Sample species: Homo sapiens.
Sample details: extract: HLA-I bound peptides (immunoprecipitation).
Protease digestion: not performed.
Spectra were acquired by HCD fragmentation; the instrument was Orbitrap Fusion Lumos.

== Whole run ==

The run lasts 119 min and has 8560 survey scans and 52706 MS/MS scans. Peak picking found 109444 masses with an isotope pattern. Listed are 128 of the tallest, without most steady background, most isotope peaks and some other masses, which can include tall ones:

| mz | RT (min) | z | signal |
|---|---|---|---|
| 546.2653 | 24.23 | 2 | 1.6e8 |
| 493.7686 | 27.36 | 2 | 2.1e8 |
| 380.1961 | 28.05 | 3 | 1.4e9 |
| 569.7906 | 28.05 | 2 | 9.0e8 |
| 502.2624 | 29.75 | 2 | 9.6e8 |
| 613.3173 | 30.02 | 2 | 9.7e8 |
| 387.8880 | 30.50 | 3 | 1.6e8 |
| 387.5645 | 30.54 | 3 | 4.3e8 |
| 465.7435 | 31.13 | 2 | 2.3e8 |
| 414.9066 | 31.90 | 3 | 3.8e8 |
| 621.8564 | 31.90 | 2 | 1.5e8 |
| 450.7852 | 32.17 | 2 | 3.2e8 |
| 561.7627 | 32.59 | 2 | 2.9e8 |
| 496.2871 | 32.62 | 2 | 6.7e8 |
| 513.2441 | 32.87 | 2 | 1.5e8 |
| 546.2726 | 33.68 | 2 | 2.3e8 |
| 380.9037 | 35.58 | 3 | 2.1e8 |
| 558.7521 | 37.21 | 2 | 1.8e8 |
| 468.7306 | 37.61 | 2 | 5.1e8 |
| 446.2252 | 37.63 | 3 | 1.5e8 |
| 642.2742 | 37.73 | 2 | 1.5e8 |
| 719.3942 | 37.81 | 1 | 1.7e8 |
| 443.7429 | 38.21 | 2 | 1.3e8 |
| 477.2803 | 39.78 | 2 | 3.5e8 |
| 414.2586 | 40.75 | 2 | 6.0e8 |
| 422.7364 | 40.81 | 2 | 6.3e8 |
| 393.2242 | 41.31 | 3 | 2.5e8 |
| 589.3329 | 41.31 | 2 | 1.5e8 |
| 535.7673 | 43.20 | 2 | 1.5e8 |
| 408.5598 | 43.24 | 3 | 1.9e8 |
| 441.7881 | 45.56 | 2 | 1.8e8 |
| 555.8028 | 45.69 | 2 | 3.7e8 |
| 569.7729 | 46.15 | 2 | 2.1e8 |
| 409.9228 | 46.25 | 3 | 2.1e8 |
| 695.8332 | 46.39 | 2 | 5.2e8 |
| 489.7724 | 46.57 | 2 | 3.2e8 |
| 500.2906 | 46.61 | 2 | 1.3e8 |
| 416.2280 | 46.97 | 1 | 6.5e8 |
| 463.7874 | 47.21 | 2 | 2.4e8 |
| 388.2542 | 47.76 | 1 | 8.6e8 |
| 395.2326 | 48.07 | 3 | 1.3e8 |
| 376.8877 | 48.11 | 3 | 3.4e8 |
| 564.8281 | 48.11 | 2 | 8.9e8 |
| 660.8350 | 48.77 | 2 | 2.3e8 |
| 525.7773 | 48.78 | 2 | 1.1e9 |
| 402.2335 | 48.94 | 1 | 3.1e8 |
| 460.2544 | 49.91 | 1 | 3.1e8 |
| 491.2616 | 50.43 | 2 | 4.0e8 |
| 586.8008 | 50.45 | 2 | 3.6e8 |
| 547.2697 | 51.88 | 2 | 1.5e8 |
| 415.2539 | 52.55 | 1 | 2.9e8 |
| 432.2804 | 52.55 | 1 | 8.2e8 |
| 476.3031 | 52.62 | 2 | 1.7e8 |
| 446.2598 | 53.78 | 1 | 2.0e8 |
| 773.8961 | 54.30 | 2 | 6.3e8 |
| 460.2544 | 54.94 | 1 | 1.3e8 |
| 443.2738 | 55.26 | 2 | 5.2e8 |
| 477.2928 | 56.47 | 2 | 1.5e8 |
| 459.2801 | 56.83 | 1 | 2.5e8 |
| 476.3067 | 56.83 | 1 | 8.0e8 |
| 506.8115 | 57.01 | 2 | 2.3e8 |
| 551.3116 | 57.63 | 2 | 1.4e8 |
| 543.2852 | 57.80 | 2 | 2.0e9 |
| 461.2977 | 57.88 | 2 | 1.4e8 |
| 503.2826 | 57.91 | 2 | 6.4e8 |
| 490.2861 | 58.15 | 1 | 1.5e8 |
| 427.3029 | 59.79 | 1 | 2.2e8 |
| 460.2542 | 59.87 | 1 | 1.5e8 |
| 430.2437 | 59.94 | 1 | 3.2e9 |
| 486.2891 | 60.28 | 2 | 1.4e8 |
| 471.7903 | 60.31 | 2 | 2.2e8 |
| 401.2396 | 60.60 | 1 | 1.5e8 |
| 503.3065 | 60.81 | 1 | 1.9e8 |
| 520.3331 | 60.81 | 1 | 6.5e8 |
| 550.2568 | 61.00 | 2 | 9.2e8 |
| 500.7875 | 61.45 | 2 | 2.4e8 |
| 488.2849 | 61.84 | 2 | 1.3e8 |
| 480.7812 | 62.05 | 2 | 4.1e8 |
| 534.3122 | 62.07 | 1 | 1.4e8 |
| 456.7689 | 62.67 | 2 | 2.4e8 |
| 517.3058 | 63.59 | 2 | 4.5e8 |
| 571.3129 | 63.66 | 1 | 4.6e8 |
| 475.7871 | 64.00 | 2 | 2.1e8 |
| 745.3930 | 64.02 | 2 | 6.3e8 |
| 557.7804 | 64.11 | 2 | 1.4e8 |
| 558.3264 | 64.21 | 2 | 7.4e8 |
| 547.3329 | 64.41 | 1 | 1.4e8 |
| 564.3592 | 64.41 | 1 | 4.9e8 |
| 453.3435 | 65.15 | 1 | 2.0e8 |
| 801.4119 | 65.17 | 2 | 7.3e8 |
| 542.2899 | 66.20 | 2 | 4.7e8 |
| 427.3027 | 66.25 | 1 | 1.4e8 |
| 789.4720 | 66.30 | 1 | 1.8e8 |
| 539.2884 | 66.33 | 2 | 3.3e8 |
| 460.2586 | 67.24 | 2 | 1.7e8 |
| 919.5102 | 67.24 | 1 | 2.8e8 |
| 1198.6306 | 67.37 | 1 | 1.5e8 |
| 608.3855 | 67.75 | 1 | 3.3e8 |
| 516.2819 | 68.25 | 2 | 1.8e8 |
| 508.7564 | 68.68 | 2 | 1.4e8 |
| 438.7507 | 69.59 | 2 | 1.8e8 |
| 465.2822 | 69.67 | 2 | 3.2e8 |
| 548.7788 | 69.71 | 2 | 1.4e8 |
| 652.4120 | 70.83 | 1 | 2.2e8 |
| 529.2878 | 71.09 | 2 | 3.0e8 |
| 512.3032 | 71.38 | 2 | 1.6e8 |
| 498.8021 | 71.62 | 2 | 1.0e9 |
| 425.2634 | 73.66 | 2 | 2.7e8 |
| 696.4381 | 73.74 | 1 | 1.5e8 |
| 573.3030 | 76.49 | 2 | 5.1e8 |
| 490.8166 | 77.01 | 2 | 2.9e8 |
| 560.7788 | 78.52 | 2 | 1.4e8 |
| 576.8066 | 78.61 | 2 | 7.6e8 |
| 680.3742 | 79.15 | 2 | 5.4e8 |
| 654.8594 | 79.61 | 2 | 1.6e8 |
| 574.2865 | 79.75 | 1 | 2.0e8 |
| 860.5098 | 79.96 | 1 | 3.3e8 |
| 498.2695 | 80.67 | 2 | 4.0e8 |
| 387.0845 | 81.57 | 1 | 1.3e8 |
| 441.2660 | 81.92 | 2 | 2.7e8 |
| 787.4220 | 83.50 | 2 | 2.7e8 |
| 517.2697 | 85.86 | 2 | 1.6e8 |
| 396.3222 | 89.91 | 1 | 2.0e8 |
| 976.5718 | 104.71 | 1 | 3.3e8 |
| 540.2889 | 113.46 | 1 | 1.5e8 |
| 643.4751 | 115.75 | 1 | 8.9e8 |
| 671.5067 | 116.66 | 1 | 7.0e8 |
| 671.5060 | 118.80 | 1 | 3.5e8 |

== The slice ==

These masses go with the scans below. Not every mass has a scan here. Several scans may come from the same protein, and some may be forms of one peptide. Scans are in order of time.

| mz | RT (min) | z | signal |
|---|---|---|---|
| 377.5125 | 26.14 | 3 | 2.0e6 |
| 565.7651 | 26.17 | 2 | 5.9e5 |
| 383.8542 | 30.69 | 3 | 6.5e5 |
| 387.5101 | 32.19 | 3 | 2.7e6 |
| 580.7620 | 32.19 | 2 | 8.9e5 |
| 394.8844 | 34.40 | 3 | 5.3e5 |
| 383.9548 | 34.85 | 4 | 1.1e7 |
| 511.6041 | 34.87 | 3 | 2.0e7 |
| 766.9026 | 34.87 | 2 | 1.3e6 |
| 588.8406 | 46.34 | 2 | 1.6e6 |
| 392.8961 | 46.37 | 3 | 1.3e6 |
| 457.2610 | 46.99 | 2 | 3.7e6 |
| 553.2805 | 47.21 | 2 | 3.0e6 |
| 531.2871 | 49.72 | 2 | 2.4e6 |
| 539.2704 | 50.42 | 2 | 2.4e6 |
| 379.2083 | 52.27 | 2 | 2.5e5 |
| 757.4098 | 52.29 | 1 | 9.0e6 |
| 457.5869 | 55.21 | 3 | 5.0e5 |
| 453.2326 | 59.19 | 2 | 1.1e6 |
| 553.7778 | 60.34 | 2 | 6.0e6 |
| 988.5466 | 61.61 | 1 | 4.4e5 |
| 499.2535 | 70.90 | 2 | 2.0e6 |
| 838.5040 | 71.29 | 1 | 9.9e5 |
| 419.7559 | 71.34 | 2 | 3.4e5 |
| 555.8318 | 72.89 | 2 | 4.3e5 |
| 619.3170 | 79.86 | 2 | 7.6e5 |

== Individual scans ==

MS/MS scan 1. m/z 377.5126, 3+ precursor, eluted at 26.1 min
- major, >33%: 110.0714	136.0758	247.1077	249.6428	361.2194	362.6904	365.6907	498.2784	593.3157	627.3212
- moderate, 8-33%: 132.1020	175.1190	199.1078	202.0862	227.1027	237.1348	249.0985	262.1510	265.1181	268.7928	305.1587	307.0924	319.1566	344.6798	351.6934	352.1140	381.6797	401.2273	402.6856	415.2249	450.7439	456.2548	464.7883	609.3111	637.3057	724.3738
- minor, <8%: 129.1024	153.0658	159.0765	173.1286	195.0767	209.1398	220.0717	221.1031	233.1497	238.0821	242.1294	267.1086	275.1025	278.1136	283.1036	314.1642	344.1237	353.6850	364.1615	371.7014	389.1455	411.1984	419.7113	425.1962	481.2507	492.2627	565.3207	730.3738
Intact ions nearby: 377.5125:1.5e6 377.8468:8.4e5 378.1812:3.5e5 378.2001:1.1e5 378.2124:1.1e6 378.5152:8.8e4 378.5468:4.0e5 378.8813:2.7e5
Ranking:
1. EYNPEHVSR (secure)
Protein: Isoleucine--tRNA ligase, mitochondrial (IARS2, Q9NSE4)
Peak annotations: 110.0714 immonium H; 136.0758 immonium Y; 175.1190 y1; 199.1078 PE-CO internal; 209.1398 HV-CO internal; 227.1027 PE internal; 237.1348 HV internal; 242.1294 y6³⁺; 249.0985 EH-H2O internal; 249.6428 y4²⁺; 262.1510 y2; 265.1181 a2; 267.1086 EH internal; 275.1025 b2-H2O; 278.1136 YN internal; 305.1587 y5-H2O²⁺; 314.1642 y5²⁺; 353.6850 y6-H2O²⁺; 361.2194 y3; 362.6904 y6²⁺; 364.1615 PEH internal; 389.1455 b3-H2O; 411.1984 y7-NH3²⁺; 419.7113 y7²⁺; 481.2507 y4-NH3; 498.2784 y4; 609.3111 y5-H2O; 627.3212 y5; 724.3738 y6

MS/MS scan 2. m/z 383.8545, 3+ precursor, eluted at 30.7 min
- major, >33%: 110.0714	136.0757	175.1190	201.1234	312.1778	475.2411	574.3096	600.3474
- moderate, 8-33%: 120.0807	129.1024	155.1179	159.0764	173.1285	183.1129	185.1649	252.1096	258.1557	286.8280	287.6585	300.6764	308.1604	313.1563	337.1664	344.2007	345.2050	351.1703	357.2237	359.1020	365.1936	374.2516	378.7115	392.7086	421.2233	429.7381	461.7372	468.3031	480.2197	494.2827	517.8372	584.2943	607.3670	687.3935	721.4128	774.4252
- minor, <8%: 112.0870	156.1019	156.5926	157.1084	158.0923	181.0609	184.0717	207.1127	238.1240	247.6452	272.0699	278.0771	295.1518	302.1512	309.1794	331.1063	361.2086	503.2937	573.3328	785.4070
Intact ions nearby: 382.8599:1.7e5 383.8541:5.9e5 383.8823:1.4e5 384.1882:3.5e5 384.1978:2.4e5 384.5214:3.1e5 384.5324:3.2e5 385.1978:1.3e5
Ranking:
1. NNM[Oxidation]SLVYHR (secure)
Protein: UDP-glucuronosyltransferase 1A3 (UGT1A3, P35503)
Peak annotations: 110.0714 immonium H; 112.0870 immonium R-NH3; 136.0757 immonium Y; 156.5926 y2²⁺; 157.1084 y1-H2O; 158.0923 y1-NH3; 173.1285 SL-CO internal; 175.1190 y1; 183.1129 SL-H2O internal; 201.1234 SL internal; 238.1240 y3²⁺; 287.6585 y4²⁺; 295.1518 y2-NH3; 312.1778 y2; 344.2007 y5²⁺; 359.1020 b3-NH3; 378.7115 y6-H2O²⁺; 475.2411 y3; 574.3096 y4; 687.3935 y5; 774.4252 y6

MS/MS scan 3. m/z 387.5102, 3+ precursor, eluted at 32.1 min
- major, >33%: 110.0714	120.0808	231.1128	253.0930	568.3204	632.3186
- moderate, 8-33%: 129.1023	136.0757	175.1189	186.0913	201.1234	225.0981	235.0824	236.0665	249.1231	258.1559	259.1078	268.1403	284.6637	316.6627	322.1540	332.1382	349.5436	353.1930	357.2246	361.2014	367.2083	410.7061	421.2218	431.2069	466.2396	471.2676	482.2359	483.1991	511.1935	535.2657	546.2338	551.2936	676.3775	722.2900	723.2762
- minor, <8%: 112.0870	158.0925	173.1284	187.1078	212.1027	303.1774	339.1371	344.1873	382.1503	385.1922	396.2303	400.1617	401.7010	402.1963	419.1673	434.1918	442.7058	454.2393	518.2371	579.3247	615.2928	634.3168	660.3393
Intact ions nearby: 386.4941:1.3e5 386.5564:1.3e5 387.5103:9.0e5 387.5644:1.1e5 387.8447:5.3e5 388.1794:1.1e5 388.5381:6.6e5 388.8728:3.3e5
Ranking:
1. EFDHPNVM[Oxidation]R (secure)
Protein: Tyrosine-protein kinase receptor UFO (AXL, P30530)
Peak annotations: 110.0714 immonium H; 112.0870 immonium R-NH3; 120.0808 immonium F; 158.0925 y1-NH3; 175.1189 y1; 249.1231 a2; 258.1559 y2-CH4SO; 259.1078 b2-H2O; 284.6637 y5-CH4SO²⁺; 316.6627 y5²⁺; 322.1540 y2; 353.1930 y6-CH4SO²⁺; 357.2246 y3-CH4SO; 385.1922 y6²⁺; 400.1617 FDH internal; 410.7061 y7-CH4SO²⁺; 421.2218 y3; 434.1918 y7-NH3²⁺; 442.7058 y7²⁺; 471.2676 y4-CH4SO; 511.1935 b4-H2O; 518.2371 y4-NH3; 535.2657 y4; 568.3204 y5-CH4SO; 615.2928 y5-NH3; 632.3186 y5; 722.2900 b6-H2O; 723.2762 b6-NH3

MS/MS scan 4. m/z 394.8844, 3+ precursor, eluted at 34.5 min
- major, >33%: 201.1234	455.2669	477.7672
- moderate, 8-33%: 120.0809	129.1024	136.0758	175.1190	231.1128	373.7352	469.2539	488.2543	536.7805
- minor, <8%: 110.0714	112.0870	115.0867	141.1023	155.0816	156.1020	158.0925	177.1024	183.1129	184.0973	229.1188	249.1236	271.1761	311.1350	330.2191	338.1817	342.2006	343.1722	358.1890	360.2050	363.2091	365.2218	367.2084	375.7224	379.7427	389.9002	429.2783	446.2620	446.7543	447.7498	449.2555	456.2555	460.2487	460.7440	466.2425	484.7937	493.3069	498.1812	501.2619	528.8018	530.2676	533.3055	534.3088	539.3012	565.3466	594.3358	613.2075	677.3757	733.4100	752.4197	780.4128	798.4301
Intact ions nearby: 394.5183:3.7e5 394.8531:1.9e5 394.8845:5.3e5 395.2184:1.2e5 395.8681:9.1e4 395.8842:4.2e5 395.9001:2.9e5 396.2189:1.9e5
Ranking:
1. DLGFRKQYR (secure)
Protein: TBC1 domain family member 4 (TBC1D4, O60343)
Peak annotations: 112.0870 immonium R-NH3; 120.0809 immonium F; 136.0758 immonium Y; 158.0925 y1-NH3; 175.1190 y1; 201.1234 a2; 229.1188 b2; 338.1817 y2; 367.2084 y5-NH3²⁺; 375.7224 y5²⁺; 449.2555 y6²⁺; 466.2425 y3; 469.2539 y7-NH3²⁺; 477.7672 y7²⁺; 534.3088 y8²⁺; 594.3358 y4; 733.4100 y5-NH3

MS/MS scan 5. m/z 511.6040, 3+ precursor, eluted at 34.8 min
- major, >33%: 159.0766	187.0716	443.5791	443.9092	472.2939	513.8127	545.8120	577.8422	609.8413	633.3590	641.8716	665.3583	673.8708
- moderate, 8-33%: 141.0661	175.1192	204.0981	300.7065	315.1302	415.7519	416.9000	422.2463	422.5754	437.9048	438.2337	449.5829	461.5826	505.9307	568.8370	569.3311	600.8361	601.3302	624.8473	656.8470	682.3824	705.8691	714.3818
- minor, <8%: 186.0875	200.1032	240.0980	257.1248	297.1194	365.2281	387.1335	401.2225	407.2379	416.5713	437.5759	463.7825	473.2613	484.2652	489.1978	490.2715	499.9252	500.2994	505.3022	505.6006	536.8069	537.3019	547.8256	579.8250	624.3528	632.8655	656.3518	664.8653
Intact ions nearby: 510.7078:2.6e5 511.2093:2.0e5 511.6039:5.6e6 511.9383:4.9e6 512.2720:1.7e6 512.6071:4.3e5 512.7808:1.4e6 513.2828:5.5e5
Ranking:
1. DAQQM[Oxidation]ITEIRRR (secure)
Protein: SH2 domain-containing adapter protein E (SHE, Q5VZ18)
Peak annotations: 159.0766 a2; 175.1192 y1; 187.0716 b2; 200.1032 AQ internal; 257.1248 QQ internal; 297.1194 b3-H2O; 300.7065 y4²⁺; 315.1302 b3; 365.2281 y5²⁺; 407.2379 y6-NH3²⁺; 415.7519 y6²⁺; 449.5829 y10³⁺; 463.7825 y7-NH3²⁺; 472.2939 y7²⁺; 473.2613 y11³⁺; 490.2715 prec-CH4SO³⁺; 505.6006 prec-H2O³⁺; 505.9307 prec-NH3³⁺; 513.8127 y8-CH4SO²⁺; 536.8069 y8-H2O²⁺; 537.3019 y8-NH3²⁺; 545.8120 y8²⁺; 577.8422 y9-CH4SO²⁺; 600.8361 y9-H2O²⁺; 601.3302 y9-NH3²⁺; 609.8413 y9²⁺; 641.8716 y10-CH4SO²⁺; 664.8653 y10-H2O²⁺; 665.3583 y10-NH3²⁺; 673.8708 y10²⁺

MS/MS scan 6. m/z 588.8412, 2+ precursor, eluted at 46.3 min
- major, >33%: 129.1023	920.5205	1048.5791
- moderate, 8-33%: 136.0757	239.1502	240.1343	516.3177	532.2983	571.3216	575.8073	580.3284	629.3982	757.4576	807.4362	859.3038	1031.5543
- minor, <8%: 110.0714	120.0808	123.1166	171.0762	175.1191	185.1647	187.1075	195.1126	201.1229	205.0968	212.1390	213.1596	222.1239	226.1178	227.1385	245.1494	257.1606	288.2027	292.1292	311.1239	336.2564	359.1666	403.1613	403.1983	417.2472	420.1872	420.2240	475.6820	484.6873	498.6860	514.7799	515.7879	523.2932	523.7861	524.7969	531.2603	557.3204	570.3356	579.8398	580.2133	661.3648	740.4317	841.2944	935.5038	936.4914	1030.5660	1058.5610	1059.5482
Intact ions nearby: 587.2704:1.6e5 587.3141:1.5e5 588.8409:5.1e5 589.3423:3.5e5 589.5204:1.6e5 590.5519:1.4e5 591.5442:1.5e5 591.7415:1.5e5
Ranking:
1. KQYQIVERI (secure)
Protein: Chromodomain-helicase-DNA-binding protein 1 (CHD1, O14646)
Peak annotations: 136.0757 immonium Y; 185.1647 IV-CO internal; 213.1596 IV internal; 239.1502 b2-H2O; 240.1343 b2-NH3; 257.1606 b2; 288.2027 y2; 292.1292 QY internal; 403.1983 b3-NH3; 417.2472 y3; 420.1872 QYQ internal; 420.2240 b3; 514.7799 b8-NH3²⁺; 515.7879 y8-H2O²⁺; 516.3177 y4; 523.2932 b8²⁺; 524.7969 y8²⁺; 531.2603 b4-NH3; 579.8398 prec-H2O²⁺; 580.3284 prec-NH3²⁺; 629.3982 y5; 661.3648 b5; 740.4317 y6-NH3; 757.4576 y6; 920.5205 y7; 1030.5660 y8-H2O; 1031.5543 y8-NH3; 1048.5791 y8

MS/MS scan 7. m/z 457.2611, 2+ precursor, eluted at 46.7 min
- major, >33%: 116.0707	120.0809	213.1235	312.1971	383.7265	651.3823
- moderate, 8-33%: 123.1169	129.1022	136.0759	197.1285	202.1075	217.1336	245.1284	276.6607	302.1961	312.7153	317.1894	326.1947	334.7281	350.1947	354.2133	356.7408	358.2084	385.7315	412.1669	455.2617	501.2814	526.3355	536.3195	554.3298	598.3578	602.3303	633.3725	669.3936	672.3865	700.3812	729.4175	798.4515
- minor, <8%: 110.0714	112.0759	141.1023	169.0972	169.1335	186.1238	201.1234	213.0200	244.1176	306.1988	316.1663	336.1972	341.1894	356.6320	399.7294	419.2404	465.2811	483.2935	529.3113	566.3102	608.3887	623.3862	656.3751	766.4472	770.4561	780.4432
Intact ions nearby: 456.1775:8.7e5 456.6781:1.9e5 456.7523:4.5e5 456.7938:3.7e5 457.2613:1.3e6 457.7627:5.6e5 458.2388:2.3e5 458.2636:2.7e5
Ranking:
1. FPAGKTPVP (secure)
Protein: Vam6/Vps39-like protein (VPS39, Q96JC1)
Peak annotations: 116.0707 y1; 120.0809 immonium F; 141.1023 PA-CO internal; 169.0972 PA internal; 186.1238 GK internal; 197.1285 y2-H2O; 217.1336 a2; 245.1284 b2; 316.1663 b3; 326.1947 y7-H2O²⁺; 341.1894 b7-H2O²⁺; 350.1947 b7²⁺; 354.2133 PAGK internal; 358.2084 AGKT internal; 383.7265 y8²⁺; 399.7294 b8²⁺; 455.2617 PAGKT internal; 501.2814 b5; 598.3578 y6; 602.3303 b6; 651.3823 y7-H2O; 669.3936 y7; 766.4472 y8; 770.4561 a8; 780.4432 b8-H2O; 798.4515 b8

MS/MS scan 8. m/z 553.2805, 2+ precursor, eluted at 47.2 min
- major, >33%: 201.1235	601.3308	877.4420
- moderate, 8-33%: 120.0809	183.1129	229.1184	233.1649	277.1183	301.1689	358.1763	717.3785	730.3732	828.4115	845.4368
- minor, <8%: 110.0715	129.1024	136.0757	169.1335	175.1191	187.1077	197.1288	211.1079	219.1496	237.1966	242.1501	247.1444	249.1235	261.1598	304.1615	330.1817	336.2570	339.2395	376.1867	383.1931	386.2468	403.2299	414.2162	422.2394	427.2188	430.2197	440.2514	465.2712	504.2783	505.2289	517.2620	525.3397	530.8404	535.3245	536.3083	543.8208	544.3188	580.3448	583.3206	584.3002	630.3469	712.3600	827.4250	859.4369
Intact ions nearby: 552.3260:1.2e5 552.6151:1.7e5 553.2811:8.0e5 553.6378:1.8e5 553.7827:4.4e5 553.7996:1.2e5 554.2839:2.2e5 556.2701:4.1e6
Ranking:
1. EVFEPTVER (secure)
Protein: Tyrosine-protein kinase receptor UFO (AXL, P30530)
Peak annotations: 120.0809 immonium F; 175.1191 y1; 201.1235 a2; 211.1079 b2-H2O; 219.1496 VF-CO internal; 229.1184 b2; 247.1444 VF internal; 249.1235 FE-CO internal; 277.1183 FE internal; 301.1689 y5²⁺; 304.1615 y2; 358.1763 b3-H2O; 376.1867 b3; 403.2299 y3; 427.2188 EPTV internal; 430.2197 y7-H2O²⁺; 504.2783 y4; 505.2289 b4; 583.3206 y5-H2O; 584.3002 y5-NH3; 601.3308 y5; 712.3600 y6-H2O; 730.3732 y6; 859.4369 y7-H2O; 877.4420 y7

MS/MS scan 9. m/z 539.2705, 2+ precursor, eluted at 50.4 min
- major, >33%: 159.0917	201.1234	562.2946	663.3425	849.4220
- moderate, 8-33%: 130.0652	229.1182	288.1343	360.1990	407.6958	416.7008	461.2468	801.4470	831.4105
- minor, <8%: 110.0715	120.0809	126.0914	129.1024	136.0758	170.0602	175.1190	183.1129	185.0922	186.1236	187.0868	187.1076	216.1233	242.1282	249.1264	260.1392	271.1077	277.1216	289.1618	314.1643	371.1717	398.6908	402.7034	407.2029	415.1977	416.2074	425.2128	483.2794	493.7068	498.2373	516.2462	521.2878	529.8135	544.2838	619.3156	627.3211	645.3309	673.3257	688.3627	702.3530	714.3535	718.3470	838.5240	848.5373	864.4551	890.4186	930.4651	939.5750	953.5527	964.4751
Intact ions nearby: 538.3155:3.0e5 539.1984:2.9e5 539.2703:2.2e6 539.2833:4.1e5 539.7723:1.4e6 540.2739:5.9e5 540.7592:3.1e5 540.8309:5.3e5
Ranking:
1. DIWTTTANR (secure)
Protein: Transmembrane protein 131-like (TMEM131L, A2VDJ0)
Peak annotations: 159.0917 immonium W; 175.1190 y1; 201.1234 a2; 229.1182 b2; 260.1392 WT-CO internal; 288.1343 WT internal; 289.1618 y2; 360.1990 y3; 415.1977 b3; 416.2074 y7-H2O²⁺; 416.7008 y7-NH3²⁺; 425.2128 y7²⁺; 461.2468 y4; 498.2373 b4-H2O; 516.2462 b4; 544.2838 y5-H2O; 562.2946 y5; 645.3309 y6-H2O; 663.3425 y6; 718.3470 b6; 831.4105 y7-H2O; 849.4220 y7

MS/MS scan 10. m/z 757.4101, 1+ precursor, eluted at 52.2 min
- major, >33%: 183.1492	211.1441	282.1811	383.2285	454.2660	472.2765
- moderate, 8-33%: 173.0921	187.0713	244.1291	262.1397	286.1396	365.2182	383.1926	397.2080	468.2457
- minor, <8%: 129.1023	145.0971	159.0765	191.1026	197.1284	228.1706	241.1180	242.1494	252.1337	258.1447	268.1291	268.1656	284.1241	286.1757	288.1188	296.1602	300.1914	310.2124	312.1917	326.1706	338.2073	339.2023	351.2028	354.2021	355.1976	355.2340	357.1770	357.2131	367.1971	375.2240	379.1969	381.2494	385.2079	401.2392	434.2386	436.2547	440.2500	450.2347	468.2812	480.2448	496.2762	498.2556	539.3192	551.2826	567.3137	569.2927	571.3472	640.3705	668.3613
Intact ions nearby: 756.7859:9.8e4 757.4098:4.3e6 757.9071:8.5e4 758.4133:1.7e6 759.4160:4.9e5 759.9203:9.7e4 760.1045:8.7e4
Ranking:
1. DAVPLATA (secure)
Protein: Tyrosine-protein kinase receptor UFO (AXL, P30530)
Peak annotations: 159.0765 a2; 173.0921 y2-H2O; 187.0713 b2; 191.1026 y2; 244.1291 y3-H2O; 258.1447 a3; 262.1397 y3; 268.1656 AVP internal; 282.1811 PLA internal; 286.1396 b3; 286.1757 LAT internal; 310.2124 VPL internal; 355.1976 a4; 357.2131 y4-H2O; 375.2240 y4; 381.2494 AVPL internal; 383.1926 b4; 383.2285 PLAT internal; 454.2660 y5-H2O; 468.2812 a5; 472.2765 y5; 496.2762 b5; 539.3192 a6; 567.3137 b6; 571.3472 y6; 640.3705 a7; 668.3613 b7

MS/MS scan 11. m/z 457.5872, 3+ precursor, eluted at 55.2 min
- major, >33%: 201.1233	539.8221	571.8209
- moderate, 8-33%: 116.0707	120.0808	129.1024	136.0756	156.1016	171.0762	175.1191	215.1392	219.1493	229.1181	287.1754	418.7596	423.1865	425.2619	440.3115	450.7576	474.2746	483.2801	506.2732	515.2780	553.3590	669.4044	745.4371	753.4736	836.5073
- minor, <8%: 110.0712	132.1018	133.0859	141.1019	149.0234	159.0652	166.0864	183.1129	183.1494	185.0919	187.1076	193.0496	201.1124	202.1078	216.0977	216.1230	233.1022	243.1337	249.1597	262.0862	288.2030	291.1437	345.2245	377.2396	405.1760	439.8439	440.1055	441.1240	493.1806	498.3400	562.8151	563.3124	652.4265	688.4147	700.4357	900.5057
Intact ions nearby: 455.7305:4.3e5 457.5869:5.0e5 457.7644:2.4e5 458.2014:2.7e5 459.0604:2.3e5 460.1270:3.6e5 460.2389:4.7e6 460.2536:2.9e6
Ranking:
1. DILEM[Oxidation]TVKHLR (secure)
Protein: Transcription factor HES-1 (HES1, Q14469)
Peak annotations: 110.0712 immonium H; 175.1191 y1; 201.1233 a2; 215.1392 LE-CO internal; 229.1181 b2; 243.1337 LE internal; 288.2030 y2; 377.2396 y6²⁺; 418.7596 y7-CH4SO²⁺; 425.2619 y3; 450.7576 y7²⁺; 483.2801 y8-CH4SO²⁺; 506.2732 y8-H2O²⁺; 515.2780 y8²⁺; 539.8221 y9-CH4SO²⁺; 553.3590 y4; 562.8151 y9-H2O²⁺; 563.3124 y9-NH3²⁺; 571.8209 y9²⁺; 652.4265 y5; 753.4736 y6; 836.5073 y7-CH4SO; 900.5057 y7

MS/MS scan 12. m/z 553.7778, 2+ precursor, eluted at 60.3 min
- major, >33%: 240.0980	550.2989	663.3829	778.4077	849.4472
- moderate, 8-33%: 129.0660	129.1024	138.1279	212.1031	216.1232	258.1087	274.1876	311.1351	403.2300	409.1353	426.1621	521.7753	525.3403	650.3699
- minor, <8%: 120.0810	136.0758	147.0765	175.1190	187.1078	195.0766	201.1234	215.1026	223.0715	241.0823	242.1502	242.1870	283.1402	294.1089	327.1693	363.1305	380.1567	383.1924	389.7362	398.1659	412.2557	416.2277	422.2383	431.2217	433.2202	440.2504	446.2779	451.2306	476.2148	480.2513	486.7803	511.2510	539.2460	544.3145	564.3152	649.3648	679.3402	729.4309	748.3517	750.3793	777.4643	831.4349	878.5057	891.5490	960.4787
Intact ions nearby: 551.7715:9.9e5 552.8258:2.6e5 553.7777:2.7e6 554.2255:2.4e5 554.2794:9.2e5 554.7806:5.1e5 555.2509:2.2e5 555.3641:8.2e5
Ranking:
1. EQADIFERV (secure)
Protein: TBC1 domain family member 4 (TBC1D4, O60343)
Peak annotations: 120.0810 immonium F; 240.0980 b2-H2O; 241.0823 b2-NH3; 258.1087 b2; 274.1876 y2; 311.1351 b3-H2O; 403.2300 y3; 426.1621 b4-H2O; 433.2202 FER internal; 480.2513 y8-H2O²⁺; 539.2460 b5-H2O; 550.2989 y4; 663.3829 y5; 778.4077 y6; 831.4349 y7-H2O; 849.4472 y7; 960.4787 y8-NH3

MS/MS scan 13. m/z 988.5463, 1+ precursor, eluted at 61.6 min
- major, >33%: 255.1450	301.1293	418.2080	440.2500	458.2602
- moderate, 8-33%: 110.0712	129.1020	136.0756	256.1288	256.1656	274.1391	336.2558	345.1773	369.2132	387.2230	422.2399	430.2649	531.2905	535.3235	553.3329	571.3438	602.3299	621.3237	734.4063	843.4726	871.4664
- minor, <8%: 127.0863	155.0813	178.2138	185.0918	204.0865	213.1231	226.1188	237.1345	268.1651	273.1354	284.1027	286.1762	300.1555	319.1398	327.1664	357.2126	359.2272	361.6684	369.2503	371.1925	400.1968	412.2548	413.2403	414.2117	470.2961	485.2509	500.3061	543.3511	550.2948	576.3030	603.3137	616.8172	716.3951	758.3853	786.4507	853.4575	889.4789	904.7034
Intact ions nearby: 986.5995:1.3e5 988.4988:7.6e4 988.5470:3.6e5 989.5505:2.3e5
Ranking:
1. TTALAIYHV (secure)
Protein: Lysosomal-associated transmembrane protein 5 (LAPTM5, Q13571)
Peak annotations: 110.0712 immonium H; 136.0756 immonium Y; 237.1345 y2-H2O; 255.1450 y2; 256.1656 ALA internal; 268.1651 TAL-H2O internal; 273.1354 YH-CO internal; 274.1391 b3; 286.1762 TAL internal; 301.1293 YH internal; 357.2126 TALA internal; 359.2272 a4; 369.2132 b4-H2O; 369.2503 ALAI internal; 387.2230 b4; 400.1968 y3-H2O; 414.2117 IYH internal; 418.2080 y3; 430.2649 a5; 440.2500 b5-H2O; 458.2602 b5; 485.2509 AIYH internal; 531.2905 y4; 543.3511 a6; 553.3329 b6-H2O; 571.3438 b6; 602.3299 y5; 716.3951 b7-H2O; 734.4063 b7; 786.4507 y7; 843.4726 a8; 853.4575 b8-H2O; 871.4664 b8

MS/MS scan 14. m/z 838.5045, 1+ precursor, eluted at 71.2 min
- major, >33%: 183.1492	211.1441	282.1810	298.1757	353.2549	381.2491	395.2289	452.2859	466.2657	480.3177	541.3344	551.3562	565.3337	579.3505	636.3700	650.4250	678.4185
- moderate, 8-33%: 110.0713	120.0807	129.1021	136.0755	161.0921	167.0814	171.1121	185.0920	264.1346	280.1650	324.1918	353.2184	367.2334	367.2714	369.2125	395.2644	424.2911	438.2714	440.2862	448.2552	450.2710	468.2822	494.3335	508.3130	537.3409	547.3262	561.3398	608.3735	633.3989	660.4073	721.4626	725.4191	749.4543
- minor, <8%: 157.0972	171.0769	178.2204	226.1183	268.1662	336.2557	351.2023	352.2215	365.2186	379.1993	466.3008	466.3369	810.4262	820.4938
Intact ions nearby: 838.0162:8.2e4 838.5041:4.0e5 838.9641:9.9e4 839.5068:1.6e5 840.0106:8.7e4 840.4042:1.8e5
Ranking:
1. LPSPLAVAA (secure)
Protein: Zinc finger protein 385A (ZNF385A, Q96PM9)
Peak annotations: 161.0921 y2; 183.1492 a2; 211.1441 b2; 282.1810 PLA internal; 298.1757 b3; 367.2334 a4; 369.2125 SPLA internal; 381.2491 PLAV internal; 395.2289 b4; 452.2859 PLAVA internal; 466.2657 PSPLA internal; 480.3177 a5; 508.3130 b5; 541.3344 y6; 551.3562 a6; 561.3398 b6-H2O; 565.3337 PSPLAV internal; 579.3505 b6; 650.4250 a7; 660.4073 b7-H2O; 678.4185 b7; 721.4626 a8; 725.4191 y8; 749.4543 b8; 820.4938 prec-H2O

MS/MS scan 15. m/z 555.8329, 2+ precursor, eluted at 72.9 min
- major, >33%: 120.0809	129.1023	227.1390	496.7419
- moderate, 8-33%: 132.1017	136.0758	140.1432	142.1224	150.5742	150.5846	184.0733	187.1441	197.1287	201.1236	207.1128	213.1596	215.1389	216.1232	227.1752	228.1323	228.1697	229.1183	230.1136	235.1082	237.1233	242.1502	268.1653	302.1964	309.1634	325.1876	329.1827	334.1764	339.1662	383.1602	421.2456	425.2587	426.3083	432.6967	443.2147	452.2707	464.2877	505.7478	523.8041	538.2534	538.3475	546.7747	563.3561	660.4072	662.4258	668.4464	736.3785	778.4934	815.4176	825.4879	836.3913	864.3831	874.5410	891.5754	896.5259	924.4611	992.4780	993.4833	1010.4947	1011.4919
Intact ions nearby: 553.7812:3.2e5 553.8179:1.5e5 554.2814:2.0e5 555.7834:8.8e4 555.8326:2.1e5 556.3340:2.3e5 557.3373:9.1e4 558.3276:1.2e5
Ranking:
1. LTAYVVKVFA (secure)
Protein: Complement C3 (C3, Q2UVX4, Bos taurus), a common contaminant
Peak annotations: 120.0809 immonium F; 136.0758 immonium Y; 187.1441 a2; 197.1287 b2-H2O; 215.1389 b2; 237.1233 y2; 268.1653 b3-H2O; 334.1764 AYV internal; 426.3083 VVKV internal; 464.2877 y4; 563.3561 y5; 662.4258 y6; 825.4879 y7; 874.5410 b8; 896.5259 y8

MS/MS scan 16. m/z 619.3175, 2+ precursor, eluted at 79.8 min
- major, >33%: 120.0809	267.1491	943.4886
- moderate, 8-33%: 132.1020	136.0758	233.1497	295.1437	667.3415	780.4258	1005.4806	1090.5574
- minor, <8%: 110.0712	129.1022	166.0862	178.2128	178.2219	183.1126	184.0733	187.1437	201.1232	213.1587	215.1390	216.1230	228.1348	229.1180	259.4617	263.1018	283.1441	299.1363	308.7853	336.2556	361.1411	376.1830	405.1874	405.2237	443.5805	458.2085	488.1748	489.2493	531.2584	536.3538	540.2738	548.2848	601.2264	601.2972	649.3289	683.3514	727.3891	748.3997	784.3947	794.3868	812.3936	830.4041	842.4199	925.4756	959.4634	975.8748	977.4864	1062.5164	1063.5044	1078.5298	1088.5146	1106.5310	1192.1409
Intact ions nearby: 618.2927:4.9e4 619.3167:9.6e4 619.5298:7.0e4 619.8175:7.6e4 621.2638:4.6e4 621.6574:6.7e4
Ranking:
1. FFYIRDYTL (secure)
Protein: Transmembrane protein 176A (TMEM176A, Q96HP8)
Peak annotations: 120.0809 immonium F; 132.1020 y1; 136.0758 immonium Y; 215.1390 y2-H2O; 233.1497 y2; 267.1491 a2; 295.1437 b2; 458.2085 b3; 548.2848 YIRD internal; 649.3289 y5-H2O; 667.3415 y5; 727.3891 b5; 780.4258 y6; 842.4199 b6; 925.4756 y7-H2O; 943.4886 y7; 977.4864 a7; 1005.4806 b7; 1078.5298 a8; 1088.5146 b8-H2O; 1090.5574 y8; 1106.5310 b8

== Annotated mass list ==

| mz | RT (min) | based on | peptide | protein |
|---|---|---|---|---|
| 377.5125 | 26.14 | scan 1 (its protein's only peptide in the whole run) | EYNPEHVSR | IARS2 (rests on one peptide) |
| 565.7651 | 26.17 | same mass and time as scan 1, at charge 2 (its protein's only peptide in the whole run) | EYNPEHVSR | IARS2 (rests on one peptide) |
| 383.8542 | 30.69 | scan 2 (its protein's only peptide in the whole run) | NNM[Oxidation]SLVYHR | UGT1A3 (rests on one peptide) |
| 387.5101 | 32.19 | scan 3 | EFDHPNVM[Oxidation]R | AXL |
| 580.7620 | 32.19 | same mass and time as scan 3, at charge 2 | EFDHPNVM[Oxidation]R | AXL |
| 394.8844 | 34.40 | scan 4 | DLGFRKQYR | TBC1D4 |
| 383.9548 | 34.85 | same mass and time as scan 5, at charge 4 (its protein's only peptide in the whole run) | DAQQM[Oxidation]ITEIRRR | SHE (rests on one peptide) |
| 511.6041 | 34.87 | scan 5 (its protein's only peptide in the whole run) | DAQQM[Oxidation]ITEIRRR | SHE (rests on one peptide) |
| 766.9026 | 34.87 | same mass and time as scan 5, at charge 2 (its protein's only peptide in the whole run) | DAQQM[Oxidation]ITEIRRR | SHE (rests on one peptide) |
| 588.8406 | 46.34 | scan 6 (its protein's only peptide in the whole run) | KQYQIVERI | CHD1 (rests on one peptide) |
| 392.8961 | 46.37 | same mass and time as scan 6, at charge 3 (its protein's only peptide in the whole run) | KQYQIVERI | CHD1 (rests on one peptide) |
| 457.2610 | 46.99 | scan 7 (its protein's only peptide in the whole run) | FPAGKTPVP | VPS39 (rests on one peptide) |
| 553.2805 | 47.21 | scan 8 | EVFEPTVER | AXL |
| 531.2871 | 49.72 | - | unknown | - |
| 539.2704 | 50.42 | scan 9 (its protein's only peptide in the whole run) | DIWTTTANR | TMEM131L (rests on one peptide) |
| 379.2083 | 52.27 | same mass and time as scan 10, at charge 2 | DAVPLATA | AXL |
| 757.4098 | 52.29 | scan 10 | DAVPLATA | AXL |
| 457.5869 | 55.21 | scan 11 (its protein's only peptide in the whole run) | DILEM[Oxidation]TVKHLR | HES1 (rests on one peptide) |
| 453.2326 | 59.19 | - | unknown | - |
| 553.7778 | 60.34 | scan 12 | EQADIFERV | TBC1D4 |
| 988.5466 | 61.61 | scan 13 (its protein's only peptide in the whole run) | TTALAIYHV | LAPTM5 (rests on one peptide) |
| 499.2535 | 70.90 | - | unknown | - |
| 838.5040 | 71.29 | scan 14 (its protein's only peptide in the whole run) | LPSPLAVAA | ZNF385A (rests on one peptide) |
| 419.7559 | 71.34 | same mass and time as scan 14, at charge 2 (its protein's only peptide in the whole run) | LPSPLAVAA | ZNF385A (rests on one peptide) |
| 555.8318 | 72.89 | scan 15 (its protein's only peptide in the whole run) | LTAYVVKVFA | C3 of Bos taurus, a contaminant (rests on one peptide) |
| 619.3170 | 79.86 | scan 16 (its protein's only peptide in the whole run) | FFYIRDYTL | TMEM176A (rests on one peptide) |

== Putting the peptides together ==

- Scans 3, 8 and 10: 3 peptides of Tyrosine-protein kinase receptor UFO (AXL, P30530). These scans cover residues 176-183, 483-491 and 591-599 of its 894 residues.
- Scans 4 and 12: 2 peptides of TBC1 domain family member 4 (TBC1D4, O60343). These scans cover residues 491-499 and 1037-1045 of its 1298 residues.